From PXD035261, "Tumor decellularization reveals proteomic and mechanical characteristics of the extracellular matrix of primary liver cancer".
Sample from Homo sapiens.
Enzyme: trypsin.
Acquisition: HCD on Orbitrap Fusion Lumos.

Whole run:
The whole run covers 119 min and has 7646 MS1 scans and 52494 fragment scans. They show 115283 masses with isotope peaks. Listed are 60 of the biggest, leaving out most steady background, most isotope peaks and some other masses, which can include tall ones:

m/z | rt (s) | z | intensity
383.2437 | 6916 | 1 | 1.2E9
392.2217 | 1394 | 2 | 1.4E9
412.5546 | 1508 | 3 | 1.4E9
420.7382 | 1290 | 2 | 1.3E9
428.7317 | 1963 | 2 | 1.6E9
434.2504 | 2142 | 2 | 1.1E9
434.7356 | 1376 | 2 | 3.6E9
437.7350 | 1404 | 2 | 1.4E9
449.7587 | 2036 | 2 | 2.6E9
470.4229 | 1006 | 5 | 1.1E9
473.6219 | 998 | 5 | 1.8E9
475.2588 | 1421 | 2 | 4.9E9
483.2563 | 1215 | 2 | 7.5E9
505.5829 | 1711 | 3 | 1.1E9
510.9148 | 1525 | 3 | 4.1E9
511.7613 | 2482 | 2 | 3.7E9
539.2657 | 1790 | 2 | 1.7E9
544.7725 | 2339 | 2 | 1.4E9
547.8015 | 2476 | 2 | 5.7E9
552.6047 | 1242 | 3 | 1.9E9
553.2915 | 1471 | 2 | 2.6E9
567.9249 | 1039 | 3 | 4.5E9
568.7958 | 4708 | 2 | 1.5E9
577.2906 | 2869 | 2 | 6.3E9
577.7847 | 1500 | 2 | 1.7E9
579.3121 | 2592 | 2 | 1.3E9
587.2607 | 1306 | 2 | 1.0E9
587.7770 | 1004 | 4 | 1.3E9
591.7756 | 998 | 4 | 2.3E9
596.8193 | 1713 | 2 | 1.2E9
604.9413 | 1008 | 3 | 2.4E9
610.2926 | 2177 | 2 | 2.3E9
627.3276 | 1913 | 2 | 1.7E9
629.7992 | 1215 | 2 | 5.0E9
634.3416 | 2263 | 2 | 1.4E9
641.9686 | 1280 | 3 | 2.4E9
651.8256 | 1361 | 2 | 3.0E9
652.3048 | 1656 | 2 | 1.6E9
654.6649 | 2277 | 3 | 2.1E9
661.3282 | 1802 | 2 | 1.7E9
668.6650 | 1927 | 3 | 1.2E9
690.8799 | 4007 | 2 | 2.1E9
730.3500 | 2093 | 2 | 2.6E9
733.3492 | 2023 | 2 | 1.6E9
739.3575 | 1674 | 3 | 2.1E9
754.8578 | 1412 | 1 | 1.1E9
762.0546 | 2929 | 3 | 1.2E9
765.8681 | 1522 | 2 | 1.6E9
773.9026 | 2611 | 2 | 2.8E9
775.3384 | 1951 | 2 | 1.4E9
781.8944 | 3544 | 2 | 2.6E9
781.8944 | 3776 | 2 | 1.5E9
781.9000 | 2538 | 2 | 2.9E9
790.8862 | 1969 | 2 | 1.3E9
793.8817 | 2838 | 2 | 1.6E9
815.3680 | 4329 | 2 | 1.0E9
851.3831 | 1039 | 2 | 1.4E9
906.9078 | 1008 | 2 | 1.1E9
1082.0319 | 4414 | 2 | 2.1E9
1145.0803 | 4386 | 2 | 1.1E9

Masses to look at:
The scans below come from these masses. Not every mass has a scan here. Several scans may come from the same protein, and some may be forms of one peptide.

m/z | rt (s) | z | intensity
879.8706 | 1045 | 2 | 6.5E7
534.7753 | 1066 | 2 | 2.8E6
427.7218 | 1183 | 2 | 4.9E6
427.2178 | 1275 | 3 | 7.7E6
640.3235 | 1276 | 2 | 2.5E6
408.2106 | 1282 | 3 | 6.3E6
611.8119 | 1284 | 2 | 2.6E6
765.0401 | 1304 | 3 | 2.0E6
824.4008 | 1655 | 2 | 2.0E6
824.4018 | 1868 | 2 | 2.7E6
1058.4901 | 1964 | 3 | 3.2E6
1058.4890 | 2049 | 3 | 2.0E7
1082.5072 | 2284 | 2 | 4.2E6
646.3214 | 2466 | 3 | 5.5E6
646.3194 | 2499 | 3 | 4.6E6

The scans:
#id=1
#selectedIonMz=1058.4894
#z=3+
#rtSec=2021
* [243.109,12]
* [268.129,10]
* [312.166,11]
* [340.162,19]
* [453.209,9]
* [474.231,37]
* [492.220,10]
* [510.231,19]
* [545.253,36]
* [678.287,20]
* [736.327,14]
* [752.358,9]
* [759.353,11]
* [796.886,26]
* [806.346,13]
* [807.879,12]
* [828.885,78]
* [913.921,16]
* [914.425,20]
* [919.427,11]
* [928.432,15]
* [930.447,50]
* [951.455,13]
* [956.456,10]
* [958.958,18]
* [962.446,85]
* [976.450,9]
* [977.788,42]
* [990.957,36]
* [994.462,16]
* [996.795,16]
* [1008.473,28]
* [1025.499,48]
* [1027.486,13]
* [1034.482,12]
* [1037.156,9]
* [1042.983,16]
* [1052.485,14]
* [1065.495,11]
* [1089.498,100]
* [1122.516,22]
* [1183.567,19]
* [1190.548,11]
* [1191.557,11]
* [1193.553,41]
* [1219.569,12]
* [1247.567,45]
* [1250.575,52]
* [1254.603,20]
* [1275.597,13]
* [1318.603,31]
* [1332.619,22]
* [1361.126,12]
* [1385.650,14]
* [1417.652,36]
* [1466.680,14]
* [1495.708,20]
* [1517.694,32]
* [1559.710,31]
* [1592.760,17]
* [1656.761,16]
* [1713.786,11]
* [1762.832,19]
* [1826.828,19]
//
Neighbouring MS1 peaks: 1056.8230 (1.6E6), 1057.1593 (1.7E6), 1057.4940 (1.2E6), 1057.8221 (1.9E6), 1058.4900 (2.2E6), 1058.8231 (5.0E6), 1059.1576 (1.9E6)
Ion assignments: y4+ 474.23; y6+ +GM[Oxidation] 678.29; y7+ +Q 806.35; y8+ +L 919.43; y9+ +G 976.45; y10+ +P[Oxidation] 1089.50; y10++ 545.25; y11+ +T 1190.55; y12+ +G 1247.57; y13+ +A 1318.60; y16+ +P[Oxidation]GA 1559.71; y17+ +P 1656.76; y17++ 828.89; y18+ +G 1713.79; y19+ +P[Oxidation] 1826.83; y19++ 913.92; y20++ +P 962.45; y21++ +G 990.96; y29++ 1332.62; y30++ +G 1361.13; y31++ +P[Oxidation] 1417.65; y33+++ +GP 996.80; b4+ 243.11; b5+ +P 340.16; b6+ +P[Oxidation] 453.21; b7+ +G 510.23; b12+ 994.46; b14+ +GA 1122.52; b15+ +A 1193.55; b16+ +G 1250.58; b19+ +PP[Oxidation]G 1517.69; b19++ 759.35; b20++ +P 807.88; b23++ +P[Oxidation]GA 928.43; b26++ +AGT 1042.98; y10-CH4SO+ 1025.50; y12-CH4SO+ 1183.57; y13-CH4SO+ 1254.60; y16-CH4SO+ 1495.71; y17-CH4SO+ 1592.76; y17-CH4SO++ 796.89; y19-CH4SO+ 1762.83; y20-CH4SO++ 930.45; y21-CH4SO++ 958.96; y31-CH4SO++ 1385.65; b7-H2O+ 492.22; a5+ 312.17; p-CH4SO+++ 1037.16; p-H2O+++ 1052.49; internal GPP[Oxidation] 268.13; y19++ M+1 914.43; y11+ M+1 1191.56
Best match: GGAGPP[Oxidation]GP[Oxidation]EGGKGAAGPP[Oxidation]GPP[Oxidation]GAAGTP[Oxidation]GLQGM[Oxidation]P[Oxidation]GER [moderate, 75%] or other [very weak, 25%]
From: Collagen alpha-1(III) chain (COL3A1, P02461), if the peptide is right

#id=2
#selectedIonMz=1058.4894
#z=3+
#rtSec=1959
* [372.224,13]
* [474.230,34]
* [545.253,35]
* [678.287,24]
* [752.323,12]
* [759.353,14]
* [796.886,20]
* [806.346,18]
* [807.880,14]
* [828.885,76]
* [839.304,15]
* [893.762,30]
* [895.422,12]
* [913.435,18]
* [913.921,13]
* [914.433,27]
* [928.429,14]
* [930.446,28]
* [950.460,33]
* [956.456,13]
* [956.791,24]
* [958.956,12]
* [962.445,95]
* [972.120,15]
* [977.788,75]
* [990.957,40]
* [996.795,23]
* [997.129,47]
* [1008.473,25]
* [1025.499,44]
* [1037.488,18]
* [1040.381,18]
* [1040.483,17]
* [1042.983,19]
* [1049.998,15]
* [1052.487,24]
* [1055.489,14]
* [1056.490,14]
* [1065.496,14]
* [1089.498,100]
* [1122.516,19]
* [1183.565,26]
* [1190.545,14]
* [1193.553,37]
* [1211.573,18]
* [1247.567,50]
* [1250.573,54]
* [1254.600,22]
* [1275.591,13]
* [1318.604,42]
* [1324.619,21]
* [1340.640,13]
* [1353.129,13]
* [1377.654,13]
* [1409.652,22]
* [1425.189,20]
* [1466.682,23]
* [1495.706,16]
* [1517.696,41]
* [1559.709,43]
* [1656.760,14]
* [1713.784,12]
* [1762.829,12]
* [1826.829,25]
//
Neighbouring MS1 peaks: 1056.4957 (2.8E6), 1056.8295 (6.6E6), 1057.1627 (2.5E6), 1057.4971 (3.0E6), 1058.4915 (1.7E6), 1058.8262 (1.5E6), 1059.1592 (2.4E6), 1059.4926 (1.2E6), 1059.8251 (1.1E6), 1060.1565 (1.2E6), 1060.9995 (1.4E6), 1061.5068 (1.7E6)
Ion assignments: y4+ 474.23; y6+ +GM[Oxidation] 678.29; y7+ +Q 806.35; y10+ +P[Oxidation]GL 1089.50; y10++ 545.25; y11+ +T 1190.55; y12+ +G 1247.57; y13+ +A 1318.60; y16+ +P[Oxidation]GA 1559.71; y17+ +P 1656.76; y17++ 828.89; y18+ +G 1713.78; y19+ +P[Oxidation] 1826.83; y19++ 913.92; y20++ +P 962.45; y21++ +G 990.96; y27++ 1211.57; y29++ +PE 1324.62; y30++ +G 1353.13; y31++ +P[Oxidation] 1409.65; y33+++ +GP[Oxidation] 996.80; b9+ 752.32; b14+ 1122.52; b15+ +A 1193.55; b16+ +G 1250.57; b19+ +PP[Oxidation]G 1517.70; b19++ 759.35; b20++ +P 807.88; b23++ +P[Oxidation]GA 928.43; b26++ +AGT 1042.98; y10-CH4SO+ 1025.50; y12-CH4SO+ 1183.57; y13-CH4SO+ 1254.60; y16-CH4SO+ 1495.71; y17-CH4SO++ 796.89; y19-CH4SO+ 1762.83; y20-CH4SO++ 930.45; y21-CH4SO++ 958.96; y31-CH4SO++ 1377.65; p-H2O+++ 1052.49; y33+++ M+1 997.13
Best match: GGAGP[Oxidation]P[Oxidation]GPEGGKGAAGPP[Oxidation]GPP[Oxidation]GAAGTP[Oxidation]GLQGM[Oxidation]P[Oxidation]GER [moderate, 70%] or other [very weak, 30%]
From: Collagen alpha-1(III) chain (COL3A1, P02461), if the peptide is right

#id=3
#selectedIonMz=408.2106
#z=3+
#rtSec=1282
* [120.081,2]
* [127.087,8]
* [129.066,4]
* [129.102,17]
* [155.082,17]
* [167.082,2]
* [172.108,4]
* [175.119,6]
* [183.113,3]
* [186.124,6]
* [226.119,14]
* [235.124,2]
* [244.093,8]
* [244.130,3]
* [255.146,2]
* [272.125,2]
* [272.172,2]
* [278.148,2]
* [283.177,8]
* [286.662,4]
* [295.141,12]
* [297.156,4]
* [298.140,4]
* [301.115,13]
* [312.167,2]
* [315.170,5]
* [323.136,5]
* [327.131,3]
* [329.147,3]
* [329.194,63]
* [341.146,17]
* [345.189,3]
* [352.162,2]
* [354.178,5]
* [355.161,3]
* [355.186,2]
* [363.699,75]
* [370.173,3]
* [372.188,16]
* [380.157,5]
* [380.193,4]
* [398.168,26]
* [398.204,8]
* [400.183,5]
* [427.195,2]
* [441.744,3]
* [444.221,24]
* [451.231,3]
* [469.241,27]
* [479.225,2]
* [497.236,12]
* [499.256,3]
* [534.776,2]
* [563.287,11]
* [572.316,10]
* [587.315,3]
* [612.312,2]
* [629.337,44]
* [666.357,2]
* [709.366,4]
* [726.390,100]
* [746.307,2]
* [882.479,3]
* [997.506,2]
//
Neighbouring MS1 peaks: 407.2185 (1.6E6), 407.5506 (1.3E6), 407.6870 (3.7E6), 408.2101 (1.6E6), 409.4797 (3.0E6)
Ion assignments: y1+ +R 175.12; y2+ +P 272.17; y3+ +G 329.19; y4+ +D 444.22; y5+ +K 572.32; y5++ 286.66; y6+ +G 629.34; y6++ 315.17; y7+ +P 726.39; y7++ 363.70; y9+ +GV 882.48; y9++ 441.74; y10+ +D 997.51; y10++ 499.26; y11++ +A 534.78; y12++ +G 563.29; b2+ +PG 155.08; b3+ +A 226.12; b4+ +D 341.15; b5+ +G 398.17; b6+ +V 497.24; y2-NH3+ 255.15; y3-NH3+ 312.17; y4-NH3+ 427.20; y5-NH3++ 278.15; y6-NH3+ 612.31; y7-NH3+ 709.37; y7-NH3++ 355.19; b4-H2O+ 323.14; b5-H2O+ 380.16; b6-H2O+ 479.23; a2+ 127.09; a5+ 370.17; a6+ 469.24; internal GA 129.07; internal GK 186.12; internal GAD 244.09; internal KD 244.13; internal DGV 272.13; internal PGK 283.18; internal GADG 301.12; internal PGKD 398.20
Best match: PGADGVPGKDGPR [very strong, 99%]
From: Collagen alpha-1(III) chain (COL3A1, P02461)

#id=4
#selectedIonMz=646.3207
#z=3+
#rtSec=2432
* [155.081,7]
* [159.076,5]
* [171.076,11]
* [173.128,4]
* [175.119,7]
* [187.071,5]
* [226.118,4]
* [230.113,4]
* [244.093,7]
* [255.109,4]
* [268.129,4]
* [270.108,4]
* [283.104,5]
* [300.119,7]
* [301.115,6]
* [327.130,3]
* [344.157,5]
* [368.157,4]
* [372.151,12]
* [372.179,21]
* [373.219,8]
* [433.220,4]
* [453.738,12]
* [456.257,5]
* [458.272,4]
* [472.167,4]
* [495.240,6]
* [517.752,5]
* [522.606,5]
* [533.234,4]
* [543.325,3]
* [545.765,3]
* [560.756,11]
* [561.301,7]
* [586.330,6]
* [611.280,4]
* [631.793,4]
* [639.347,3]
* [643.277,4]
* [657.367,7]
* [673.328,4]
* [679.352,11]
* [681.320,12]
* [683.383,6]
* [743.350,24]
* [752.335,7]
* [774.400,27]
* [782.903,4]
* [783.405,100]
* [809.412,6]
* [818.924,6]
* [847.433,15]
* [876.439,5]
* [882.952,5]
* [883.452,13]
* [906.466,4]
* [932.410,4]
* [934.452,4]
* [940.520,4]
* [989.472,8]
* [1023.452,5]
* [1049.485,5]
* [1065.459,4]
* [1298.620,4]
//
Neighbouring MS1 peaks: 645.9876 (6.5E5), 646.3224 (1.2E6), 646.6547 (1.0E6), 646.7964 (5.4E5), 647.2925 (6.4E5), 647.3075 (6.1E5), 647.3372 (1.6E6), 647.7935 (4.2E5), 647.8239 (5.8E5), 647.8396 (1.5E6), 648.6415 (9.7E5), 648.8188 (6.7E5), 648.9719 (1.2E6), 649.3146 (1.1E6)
Ion assignments: y1+ +R 175.12; y4+ +P[Oxidation]GL 458.27; y6+ +GA 586.33; y7+ +A 657.37; y10+ +P[Oxidation]GL 940.52; y16++ 783.41; y17++ +A 818.92; y18++ +G 847.43; y19++ +A 882.95; b3+ +GDA 244.09; b4+ +G 301.12; b5+ +A 372.15; y16-H2O++ 774.40; b4-H2O+ 283.10; b14-H2O++ 631.79; a5+ 344.16; internal DA-CO 159.08; internal P[Oxidation]G 171.08; internal DA 187.07; internal P[Oxidation]GE 300.12
Best match: GDAGAP[Oxidation]GERGP[Oxidation]P[Oxidation]GLAGAP[Oxidation]GLR [very weak, 35%] or other [moderate, 65%]
From: Collagen alpha-1(III) chain (COL3A1, P02461), if the peptide is right

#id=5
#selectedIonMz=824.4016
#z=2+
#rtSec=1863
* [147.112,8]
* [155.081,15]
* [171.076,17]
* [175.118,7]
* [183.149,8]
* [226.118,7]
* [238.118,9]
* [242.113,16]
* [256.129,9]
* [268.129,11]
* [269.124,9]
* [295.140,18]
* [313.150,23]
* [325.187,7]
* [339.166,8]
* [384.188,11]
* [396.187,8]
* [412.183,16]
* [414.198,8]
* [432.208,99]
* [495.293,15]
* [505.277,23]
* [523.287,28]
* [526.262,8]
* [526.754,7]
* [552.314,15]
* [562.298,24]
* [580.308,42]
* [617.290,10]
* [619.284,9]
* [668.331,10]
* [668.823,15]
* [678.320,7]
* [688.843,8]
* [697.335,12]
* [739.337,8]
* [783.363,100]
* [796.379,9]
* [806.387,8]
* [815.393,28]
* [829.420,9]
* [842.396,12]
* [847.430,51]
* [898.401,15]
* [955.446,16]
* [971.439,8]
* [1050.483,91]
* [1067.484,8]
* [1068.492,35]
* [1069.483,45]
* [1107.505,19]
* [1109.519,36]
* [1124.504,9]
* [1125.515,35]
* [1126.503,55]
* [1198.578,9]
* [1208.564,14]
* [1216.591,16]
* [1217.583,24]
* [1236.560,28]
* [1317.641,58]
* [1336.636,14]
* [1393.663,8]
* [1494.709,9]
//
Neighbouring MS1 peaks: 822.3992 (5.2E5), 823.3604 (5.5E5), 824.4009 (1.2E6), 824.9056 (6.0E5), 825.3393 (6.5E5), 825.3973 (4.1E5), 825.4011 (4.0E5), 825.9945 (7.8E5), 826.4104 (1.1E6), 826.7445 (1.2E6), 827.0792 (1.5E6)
Ion assignments: y1+ +K 147.11; y4+ +P[Oxidation]GD 432.21; y6+ +GQ 617.29; y9+ +GPA 842.40; y10+ +P[Oxidation] 955.45; y11+ +P[Oxidation] 1068.49; y12+ +G 1125.52; y14++ +PI 668.33; b2+ +GP 155.08; b3+ +T 256.13; b4+ +G 313.15; b6+ +PI 523.29; b7+ +G 580.31; b14+ 1216.59; y4-H2O+ 414.20; y11-H2O+ 1050.48; y12-H2O+ 1107.51; y14-H2O+ 1317.64; b3-H2O+ 238.12; b4-H2O+ 295.14; b6-H2O+ 505.28; b7-H2O+ 562.30; b14-H2O+ 1198.58; a6+ 495.29; a7+ 552.31; p-H2O++ 815.39; internal GP[Oxidation] 171.08; internal GPA 226.12; internal QP[Oxidation] 242.11; internal P[Oxidation]GP 268.13; internal GPIG 325.19; internal P[Oxidation]GPA 339.17; internal P[Oxidation]GPAG 396.19
Best match: GPTGPIGP[Oxidation]P[Oxidation]GPAGQP[Oxidation]GDK [weak, 55%] or GPTGPIGPP[Oxidation]GP[Oxidation]AGQP[Oxidation]GDK [very weak, 15%] or other [very weak, 30%]
From: Collagen alpha-1(III) chain (COL3A1, P02461), if the peptide is right

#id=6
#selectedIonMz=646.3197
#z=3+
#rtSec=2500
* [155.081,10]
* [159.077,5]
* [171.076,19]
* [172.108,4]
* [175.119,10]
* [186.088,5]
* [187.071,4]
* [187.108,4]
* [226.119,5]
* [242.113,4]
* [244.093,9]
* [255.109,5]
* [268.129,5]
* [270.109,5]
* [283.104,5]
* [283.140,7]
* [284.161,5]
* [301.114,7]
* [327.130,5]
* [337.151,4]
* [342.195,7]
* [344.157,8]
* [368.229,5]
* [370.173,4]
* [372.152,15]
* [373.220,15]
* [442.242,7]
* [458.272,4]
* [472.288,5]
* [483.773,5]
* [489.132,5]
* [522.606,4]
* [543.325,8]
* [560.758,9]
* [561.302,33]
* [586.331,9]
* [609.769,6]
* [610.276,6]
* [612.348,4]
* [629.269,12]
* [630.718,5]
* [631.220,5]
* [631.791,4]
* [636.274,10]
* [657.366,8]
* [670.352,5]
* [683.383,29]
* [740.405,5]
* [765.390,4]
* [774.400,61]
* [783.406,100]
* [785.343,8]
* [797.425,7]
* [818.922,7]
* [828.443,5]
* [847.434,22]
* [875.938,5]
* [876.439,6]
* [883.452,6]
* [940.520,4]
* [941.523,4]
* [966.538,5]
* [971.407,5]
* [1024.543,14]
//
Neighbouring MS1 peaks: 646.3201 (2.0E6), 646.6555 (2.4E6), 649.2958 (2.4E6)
Ion assignments: y1+ +R 175.12; y4+ +P[Oxidation]GL 458.27; y6+ +GA 586.33; y7+ +A 657.37; y10+ +P[Oxidation]GL 940.52; y16++ 783.41; y17++ +A 818.92; y18++ +G 847.43; b3+ +GDA 244.09; b4+ +G 301.11; b5+ +A 372.15; y16-H2O++ 774.40; b4-H2O+ 283.10; b14-H2O++ 631.79; a5+ 344.16; internal DA-CO 159.08; internal P[Oxidation]G 171.08; internal DA 187.07; internal GAP[Oxidation] 242.11; internal P[Oxidation]GL 284.16; y10+ M+1 941.52
Best match: GDAGAP[Oxidation]GERGP[Oxidation]P[Oxidation]GLAGAP[Oxidation]GLR [very weak, 35%] or other [moderate, 65%]
From: Collagen alpha-1(III) chain (COL3A1, P02461), if the peptide is right

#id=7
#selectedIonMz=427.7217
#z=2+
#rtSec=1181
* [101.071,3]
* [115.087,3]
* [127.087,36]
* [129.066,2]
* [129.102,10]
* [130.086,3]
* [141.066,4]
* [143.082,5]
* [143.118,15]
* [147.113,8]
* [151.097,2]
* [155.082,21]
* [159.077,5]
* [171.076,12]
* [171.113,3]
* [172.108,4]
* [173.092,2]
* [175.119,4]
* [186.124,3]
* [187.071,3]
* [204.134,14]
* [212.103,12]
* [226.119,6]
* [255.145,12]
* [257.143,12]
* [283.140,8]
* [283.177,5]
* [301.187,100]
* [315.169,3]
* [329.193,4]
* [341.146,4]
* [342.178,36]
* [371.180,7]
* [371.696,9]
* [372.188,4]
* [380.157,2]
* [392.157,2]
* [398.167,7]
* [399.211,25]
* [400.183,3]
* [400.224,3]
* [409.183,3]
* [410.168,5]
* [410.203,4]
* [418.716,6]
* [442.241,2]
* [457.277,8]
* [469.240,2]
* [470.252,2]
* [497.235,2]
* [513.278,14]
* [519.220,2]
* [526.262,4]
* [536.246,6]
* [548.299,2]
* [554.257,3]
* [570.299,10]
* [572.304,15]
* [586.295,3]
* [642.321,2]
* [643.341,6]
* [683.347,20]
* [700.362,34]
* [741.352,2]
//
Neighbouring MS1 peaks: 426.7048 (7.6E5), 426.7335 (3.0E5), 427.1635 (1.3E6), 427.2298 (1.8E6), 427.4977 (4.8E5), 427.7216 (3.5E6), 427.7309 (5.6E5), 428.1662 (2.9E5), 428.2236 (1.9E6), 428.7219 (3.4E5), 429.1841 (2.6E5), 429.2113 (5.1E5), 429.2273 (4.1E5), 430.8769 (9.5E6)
Ion assignments: y1+ +K 147.11; y2+ +G 204.13; y3+ +P 301.19; y5+ +GV 457.28; y6+ +D 572.30; y7+ +A 643.34; y8+ +G 700.36; y9++ +P 399.21; b2+ +GP 155.08; b3+ +G 212.10; b4+ +A 283.14; b5+ +D 398.17; b7+ +GV 554.26; y1-H2O+ 129.10; y1-NH3+ 130.09; y2-H2O+ 186.12; y3-H2O+ 283.18; b5-H2O+ 380.16; b7-H2O+ 536.25; a2+ 127.09; a4+ 255.15; a7+ 526.26; p-H2O++ 418.72; internal GA-CO 101.07; internal GA 129.07; internal AD-CO 159.08; internal AD 187.07; internal PGA 226.12; internal PGAD 341.15; internal PGADGV 497.24
Best match: GPGADGVPGK [very strong, 99%]
From: Collagen alpha-1(III) chain (COL3A1, P02461)

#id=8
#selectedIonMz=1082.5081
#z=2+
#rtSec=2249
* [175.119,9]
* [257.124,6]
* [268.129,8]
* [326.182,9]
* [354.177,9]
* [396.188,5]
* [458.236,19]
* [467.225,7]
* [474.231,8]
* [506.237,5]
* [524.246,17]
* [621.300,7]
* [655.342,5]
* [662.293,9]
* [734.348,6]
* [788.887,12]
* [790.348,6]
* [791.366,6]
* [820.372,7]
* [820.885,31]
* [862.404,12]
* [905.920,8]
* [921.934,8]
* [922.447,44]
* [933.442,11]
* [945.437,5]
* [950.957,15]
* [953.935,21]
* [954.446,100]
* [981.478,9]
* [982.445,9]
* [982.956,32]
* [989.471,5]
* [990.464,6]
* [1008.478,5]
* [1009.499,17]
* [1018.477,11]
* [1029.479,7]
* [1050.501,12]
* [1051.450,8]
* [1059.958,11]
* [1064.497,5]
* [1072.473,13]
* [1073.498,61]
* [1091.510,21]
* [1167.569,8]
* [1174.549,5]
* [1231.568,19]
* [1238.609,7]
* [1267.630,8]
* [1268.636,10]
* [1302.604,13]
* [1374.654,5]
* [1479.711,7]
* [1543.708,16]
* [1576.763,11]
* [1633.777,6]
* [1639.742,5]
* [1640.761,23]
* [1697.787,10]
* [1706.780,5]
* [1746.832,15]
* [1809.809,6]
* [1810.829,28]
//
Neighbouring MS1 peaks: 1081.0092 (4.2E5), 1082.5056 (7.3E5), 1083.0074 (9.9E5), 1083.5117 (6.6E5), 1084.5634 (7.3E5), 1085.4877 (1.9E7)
Ion assignments: y1+ +R 175.12; y4+ +P[Oxidation]GE 474.23; y6+ +GM 662.29; y7+ +Q 790.35; y10+ +P[Oxidation]GL 1073.50; y11+ +T 1174.55; y12+ +G 1231.57; y13+ +A 1302.60; y16+ +P[Oxidation]GA 1543.71; y17+ +P 1640.76; y17++ 820.89; y18+ +G 1697.79; y19+ +P[Oxidation] 1810.83; y19++ 905.92; y20++ +P 954.45; y21++ +G 982.96; y22++ +A 1018.48; b4+ 257.12; b5+ +P 354.18; b6+ +P[Oxidation] 467.23; b7+ +G 524.25; b8+ +P 621.30; b9+ +P[Oxidation] 734.35; b10+ +G 791.37; b11+ +A 862.40; b12+ +A 933.44; b13+ +G 990.46; b14+ +T 1091.51; b17+ +P[Oxidation]GL 1374.65; y20-H2O++ 945.44; b7-H2O+ 506.24; a5+ 326.18; internal GPP[Oxidation] 268.13
Best match: GAAGPP[Oxidation]GPP[Oxidation]GAAGTP[Oxidation]GLQGMP[Oxidation]GER [weak, 40%] or GAAGPP[Oxidation]GPP[Oxidation]GAAGTP[Oxidation]GLQGM[Oxidation]PGER [very weak, 35%] or other [very weak, 25%]
From: Collagen alpha-1(III) chain (COL3A1, P02461), if the peptide is right

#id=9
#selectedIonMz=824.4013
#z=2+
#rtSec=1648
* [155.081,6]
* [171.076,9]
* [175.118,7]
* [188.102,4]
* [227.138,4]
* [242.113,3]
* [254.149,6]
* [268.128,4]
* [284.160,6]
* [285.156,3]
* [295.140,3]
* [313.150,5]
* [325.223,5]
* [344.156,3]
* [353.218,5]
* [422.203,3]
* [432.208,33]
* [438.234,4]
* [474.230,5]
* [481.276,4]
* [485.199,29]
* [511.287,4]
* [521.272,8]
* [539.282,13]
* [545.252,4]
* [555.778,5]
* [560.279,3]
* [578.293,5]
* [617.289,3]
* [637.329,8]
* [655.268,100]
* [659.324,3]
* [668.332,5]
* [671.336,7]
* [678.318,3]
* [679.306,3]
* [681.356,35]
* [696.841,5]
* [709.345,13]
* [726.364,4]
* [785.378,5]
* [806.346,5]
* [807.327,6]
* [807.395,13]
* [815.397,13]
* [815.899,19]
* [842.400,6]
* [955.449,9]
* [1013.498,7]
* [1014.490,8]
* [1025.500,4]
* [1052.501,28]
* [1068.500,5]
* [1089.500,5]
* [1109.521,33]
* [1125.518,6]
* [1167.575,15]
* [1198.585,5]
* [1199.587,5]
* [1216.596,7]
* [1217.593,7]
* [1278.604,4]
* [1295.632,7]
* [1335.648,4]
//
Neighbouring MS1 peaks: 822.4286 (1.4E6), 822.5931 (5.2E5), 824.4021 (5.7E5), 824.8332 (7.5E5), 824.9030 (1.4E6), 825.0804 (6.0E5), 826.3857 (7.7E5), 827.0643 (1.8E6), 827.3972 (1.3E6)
Ion assignments: y4+ 432.21; y6+ +GQ 617.29; y8+ +PA 785.38; y9+ +G 842.40; y10+ +P[Oxidation] 955.45; y11+ +P 1052.50; y12+ +G 1109.52; y14+ +P[Oxidation]I 1335.65; y14++ 668.33; y15++ +G 696.84; b2+ +GP 155.08; b4+ +TG 313.15; b6+ +P[Oxidation]I 539.28; b14+ 1216.60; y14-H2O++ 659.32; b4-H2O+ 295.14; b6-H2O+ 521.27; b7-H2O+ 578.29; b12-H2O+ 1013.50; b14-H2O+ 1198.59; a4+ 285.16; a6+ 511.29; p-H2O++ 815.40; internal GPP[Oxidation] 268.13; internal GP[Oxidation]I 284.16; p-H2O++ M+1 815.90; b14-H2O+ M+1 1199.59; b14+ M+1 1217.59
Best match: GPTGP[Oxidation]IGPP[Oxidation]GPAGQP[Oxidation]GDK [moderate, 75%] or other [very weak, 25%]
From: Collagen alpha-1(III) chain (COL3A1, P02461), if the peptide is right

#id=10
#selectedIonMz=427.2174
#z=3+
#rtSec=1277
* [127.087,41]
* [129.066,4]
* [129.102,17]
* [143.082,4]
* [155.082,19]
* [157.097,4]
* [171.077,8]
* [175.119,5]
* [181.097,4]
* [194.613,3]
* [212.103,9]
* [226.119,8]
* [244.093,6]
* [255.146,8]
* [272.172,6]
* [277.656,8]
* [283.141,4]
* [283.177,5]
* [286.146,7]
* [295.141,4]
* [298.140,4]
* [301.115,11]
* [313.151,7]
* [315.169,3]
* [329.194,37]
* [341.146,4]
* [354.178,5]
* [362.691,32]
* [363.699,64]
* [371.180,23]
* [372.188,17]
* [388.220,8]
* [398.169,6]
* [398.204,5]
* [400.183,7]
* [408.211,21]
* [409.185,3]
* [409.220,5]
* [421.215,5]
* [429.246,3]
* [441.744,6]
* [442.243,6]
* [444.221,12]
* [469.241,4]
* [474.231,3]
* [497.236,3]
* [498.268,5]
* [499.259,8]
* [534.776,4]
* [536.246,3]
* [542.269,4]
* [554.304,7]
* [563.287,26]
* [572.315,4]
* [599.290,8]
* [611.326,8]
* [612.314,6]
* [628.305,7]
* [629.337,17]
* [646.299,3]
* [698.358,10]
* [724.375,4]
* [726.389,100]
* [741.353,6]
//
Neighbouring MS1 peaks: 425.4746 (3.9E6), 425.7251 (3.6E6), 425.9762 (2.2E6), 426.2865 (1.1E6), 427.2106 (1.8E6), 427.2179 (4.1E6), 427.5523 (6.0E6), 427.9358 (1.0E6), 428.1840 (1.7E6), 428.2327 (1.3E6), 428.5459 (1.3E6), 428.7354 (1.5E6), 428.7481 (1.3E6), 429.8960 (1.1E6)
Against scan 3, the neutral mass is about 57.02 Da heavier. Shared peaks include that scan's y6+, y6++, y7+, y7++, y9++, y10++, y11++ and y12++. Moved by the same mass: scan 3's b2+ to 212.10 (b3+ here), b3+ to 283.14 (b4+ here), b4+ to 398.17 (b5+ here).
Ion assignments: y1+ +R 175.12; y2+ +P 272.17; y3+ +G 329.19; y4+ +D 444.22; y5+ +K 572.32; y6+ +G 629.34; y6++ 315.17; y7+ +P 726.39; y7++ 363.70; y9++ +GV 441.74; y10++ +D 499.26; y11++ +A 534.78; y12++ +G 563.29; y13+++ +P 408.21; b2+ +GP 155.08; b3+ +G 212.10; b4+ +A 283.14; b5+ +D 398.17; y2-NH3+ 255.15; y5-H2O+ 554.30; y5-H2O++ 277.66; y6-H2O+ 611.33; y6-NH3+ 612.31; b7-H2O+ 536.25; a2+ 127.09; p-H2O+++ 421.22; internal GA 129.07; internal GV-CO 129.10; internal GV 157.10; internal PGA 226.12; internal GAD 244.09; internal PGK 283.18; internal GADG 301.12; internal PGAD 341.15; internal PGKD 398.20; internal PGADGV 497.24; y9++ M+1 442.24
Best match: GPGADGVPGKDGPR [very strong, 99%]
From: Collagen alpha-1(III) chain (COL3A1, P02461)

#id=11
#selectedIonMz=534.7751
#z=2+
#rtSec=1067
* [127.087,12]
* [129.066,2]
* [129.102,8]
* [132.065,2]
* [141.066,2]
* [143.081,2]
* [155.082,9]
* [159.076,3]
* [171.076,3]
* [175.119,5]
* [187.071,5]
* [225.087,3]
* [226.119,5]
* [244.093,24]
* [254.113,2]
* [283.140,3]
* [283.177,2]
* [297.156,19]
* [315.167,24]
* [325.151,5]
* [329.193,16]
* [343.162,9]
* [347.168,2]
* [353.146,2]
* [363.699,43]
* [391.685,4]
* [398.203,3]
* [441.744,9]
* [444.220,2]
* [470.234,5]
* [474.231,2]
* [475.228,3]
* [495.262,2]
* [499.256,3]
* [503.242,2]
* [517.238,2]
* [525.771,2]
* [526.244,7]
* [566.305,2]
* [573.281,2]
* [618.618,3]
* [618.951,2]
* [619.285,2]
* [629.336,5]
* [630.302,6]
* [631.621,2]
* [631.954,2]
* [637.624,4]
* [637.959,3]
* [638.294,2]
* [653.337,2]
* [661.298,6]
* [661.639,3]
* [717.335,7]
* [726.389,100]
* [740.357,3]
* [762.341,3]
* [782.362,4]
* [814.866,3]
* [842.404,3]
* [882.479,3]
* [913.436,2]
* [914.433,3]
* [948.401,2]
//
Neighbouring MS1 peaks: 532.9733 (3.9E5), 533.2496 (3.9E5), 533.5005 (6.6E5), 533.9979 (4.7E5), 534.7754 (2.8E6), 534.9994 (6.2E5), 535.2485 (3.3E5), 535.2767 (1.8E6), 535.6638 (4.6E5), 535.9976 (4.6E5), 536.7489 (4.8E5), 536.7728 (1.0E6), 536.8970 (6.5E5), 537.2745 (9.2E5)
Against scan 3, the neutral mass is about 154.07 Da lighter. Recurring here: that scan's y3+, y4+, y6+, y7+, y7++, y9+, y9++ and y10++. Moved by the same mass: scan 3's b4+ to 187.07 (b2+ here), b5+ to 244.09 (b3+ here), b6+ to 343.16 (b4+ here).
Ion assignments: y1+ +R 175.12; y3+ +GP 329.19; y4+ +D 444.22; y6+ +GK 629.34; y7+ +P 726.39; y7++ 363.70; y9+ +GV 882.48; y9++ 441.74; y10++ +D 499.26; b2+ +AD 187.07; b3+ +G 244.09; b4+ +V 343.16; b8+ 740.36; b4-H2O+ 325.15; a2+ 159.08; a4+ 315.17; p-H2O++ 525.77; internal PG-CO 127.09; internal PG 155.08; internal PGK 283.18; internal PGKD 398.20
Best match: ADGVPGKDGPR [very strong, 99%]
From: Collagen alpha-1(III) chain (COL3A1, P02461)

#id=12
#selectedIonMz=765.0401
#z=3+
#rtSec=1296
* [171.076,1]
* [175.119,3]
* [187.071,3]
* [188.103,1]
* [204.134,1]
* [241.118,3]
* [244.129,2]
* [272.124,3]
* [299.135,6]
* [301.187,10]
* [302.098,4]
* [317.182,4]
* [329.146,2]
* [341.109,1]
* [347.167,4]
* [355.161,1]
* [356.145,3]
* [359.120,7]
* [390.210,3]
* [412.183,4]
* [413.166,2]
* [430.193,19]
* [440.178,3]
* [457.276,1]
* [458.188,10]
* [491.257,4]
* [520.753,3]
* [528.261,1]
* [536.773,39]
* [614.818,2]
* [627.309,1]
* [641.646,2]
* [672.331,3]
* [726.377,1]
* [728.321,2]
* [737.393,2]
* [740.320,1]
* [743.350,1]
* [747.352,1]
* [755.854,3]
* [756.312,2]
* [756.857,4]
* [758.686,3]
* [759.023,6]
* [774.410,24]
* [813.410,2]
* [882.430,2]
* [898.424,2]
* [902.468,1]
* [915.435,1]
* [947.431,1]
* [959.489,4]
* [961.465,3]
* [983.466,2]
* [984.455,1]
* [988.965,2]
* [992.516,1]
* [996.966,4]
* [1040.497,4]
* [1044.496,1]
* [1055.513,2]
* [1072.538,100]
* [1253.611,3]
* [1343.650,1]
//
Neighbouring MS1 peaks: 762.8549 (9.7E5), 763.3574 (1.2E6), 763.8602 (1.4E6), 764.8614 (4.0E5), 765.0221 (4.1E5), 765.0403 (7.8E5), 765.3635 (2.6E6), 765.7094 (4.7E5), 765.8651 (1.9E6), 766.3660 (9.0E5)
Ion assignments: y2+ +GK 204.13; y3+ +P 301.19; y5+ +GV 457.28; y9+ 813.41; y12+ +P[Oxidation]GG 1040.50; y12++ 520.75; y21++ 961.47; b14+ 1253.61; b14++ 627.31; b22++ 947.43; b23++ +V 996.97
Best match: GGLGSP[Oxidation]GPKGDKGEP[Oxidation]GGP[Oxidation]GADGVPGK [very weak, 35%] or other [moderate, 65%]
From: Collagen alpha-1(III) chain (COL3A1, P02461), if the peptide is right

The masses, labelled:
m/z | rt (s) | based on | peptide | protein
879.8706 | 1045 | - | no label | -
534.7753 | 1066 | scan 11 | ADGVPGKDGPR | COL3A1
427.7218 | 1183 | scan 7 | GPGADGVPGK | COL3A1
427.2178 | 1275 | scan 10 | GPGADGVPGKDGPR | COL3A1
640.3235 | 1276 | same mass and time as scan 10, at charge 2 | GPGADGVPGKDGPR | COL3A1
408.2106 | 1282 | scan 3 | PGADGVPGKDGPR | COL3A1
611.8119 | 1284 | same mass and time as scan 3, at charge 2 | PGADGVPGKDGPR | COL3A1
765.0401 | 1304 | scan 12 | GGLGSP[Oxidation]GPKGDKGEP[Oxidation]GGP[Oxidation]GADGVPGK (only a guess) | COL3A1, if the peptide is right
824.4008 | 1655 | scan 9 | GPTGP[Oxidation]IGPP[Oxidation]GPAGQP[Oxidation]GDK (uncertain) | COL3A1, if the peptide is right
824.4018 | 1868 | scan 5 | GPTGPIGP[Oxidation]P[Oxidation]GPAGQP[Oxidation]GDK (uncertain) | COL3A1, if the peptide is right
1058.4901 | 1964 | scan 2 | GGAGP[Oxidation]P[Oxidation]GPEGGKGAAGPP[Oxidation]GPP[Oxidation]GAAGTP[Oxidation]GLQGM[Oxidation]P[Oxidation]GER (uncertain) | COL3A1, if the peptide is right
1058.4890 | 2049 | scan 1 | GGAGPP[Oxidation]GP[Oxidation]EGGKGAAGPP[Oxidation]GPP[Oxidation]GAAGTP[Oxidation]GLQGM[Oxidation]P[Oxidation]GER (uncertain) | COL3A1, if the peptide is right
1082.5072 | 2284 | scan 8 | GAAGPP[Oxidation]GPP[Oxidation]GAAGTP[Oxidation]GLQGMP[Oxidation]GER (only a guess) | COL3A1, if the peptide is right
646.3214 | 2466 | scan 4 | GDAGAP[Oxidation]GERGP[Oxidation]P[Oxidation]GLAGAP[Oxidation]GLR (only a guess) | COL3A1, if the peptide is right
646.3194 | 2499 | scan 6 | GDAGAP[Oxidation]GERGP[Oxidation]P[Oxidation]GLAGAP[Oxidation]GLR (only a guess) | COL3A1, if the peptide is right

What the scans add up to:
- Scans 3, 7, 10 and 11: 4 peptides of Collagen alpha-1(III) chain (COL3A1, P02461). These scans cover residues 748-761 of its 1466 residues. Scans 1, 2, 4, 5, 6, 8, 9 and 12 may belong here too.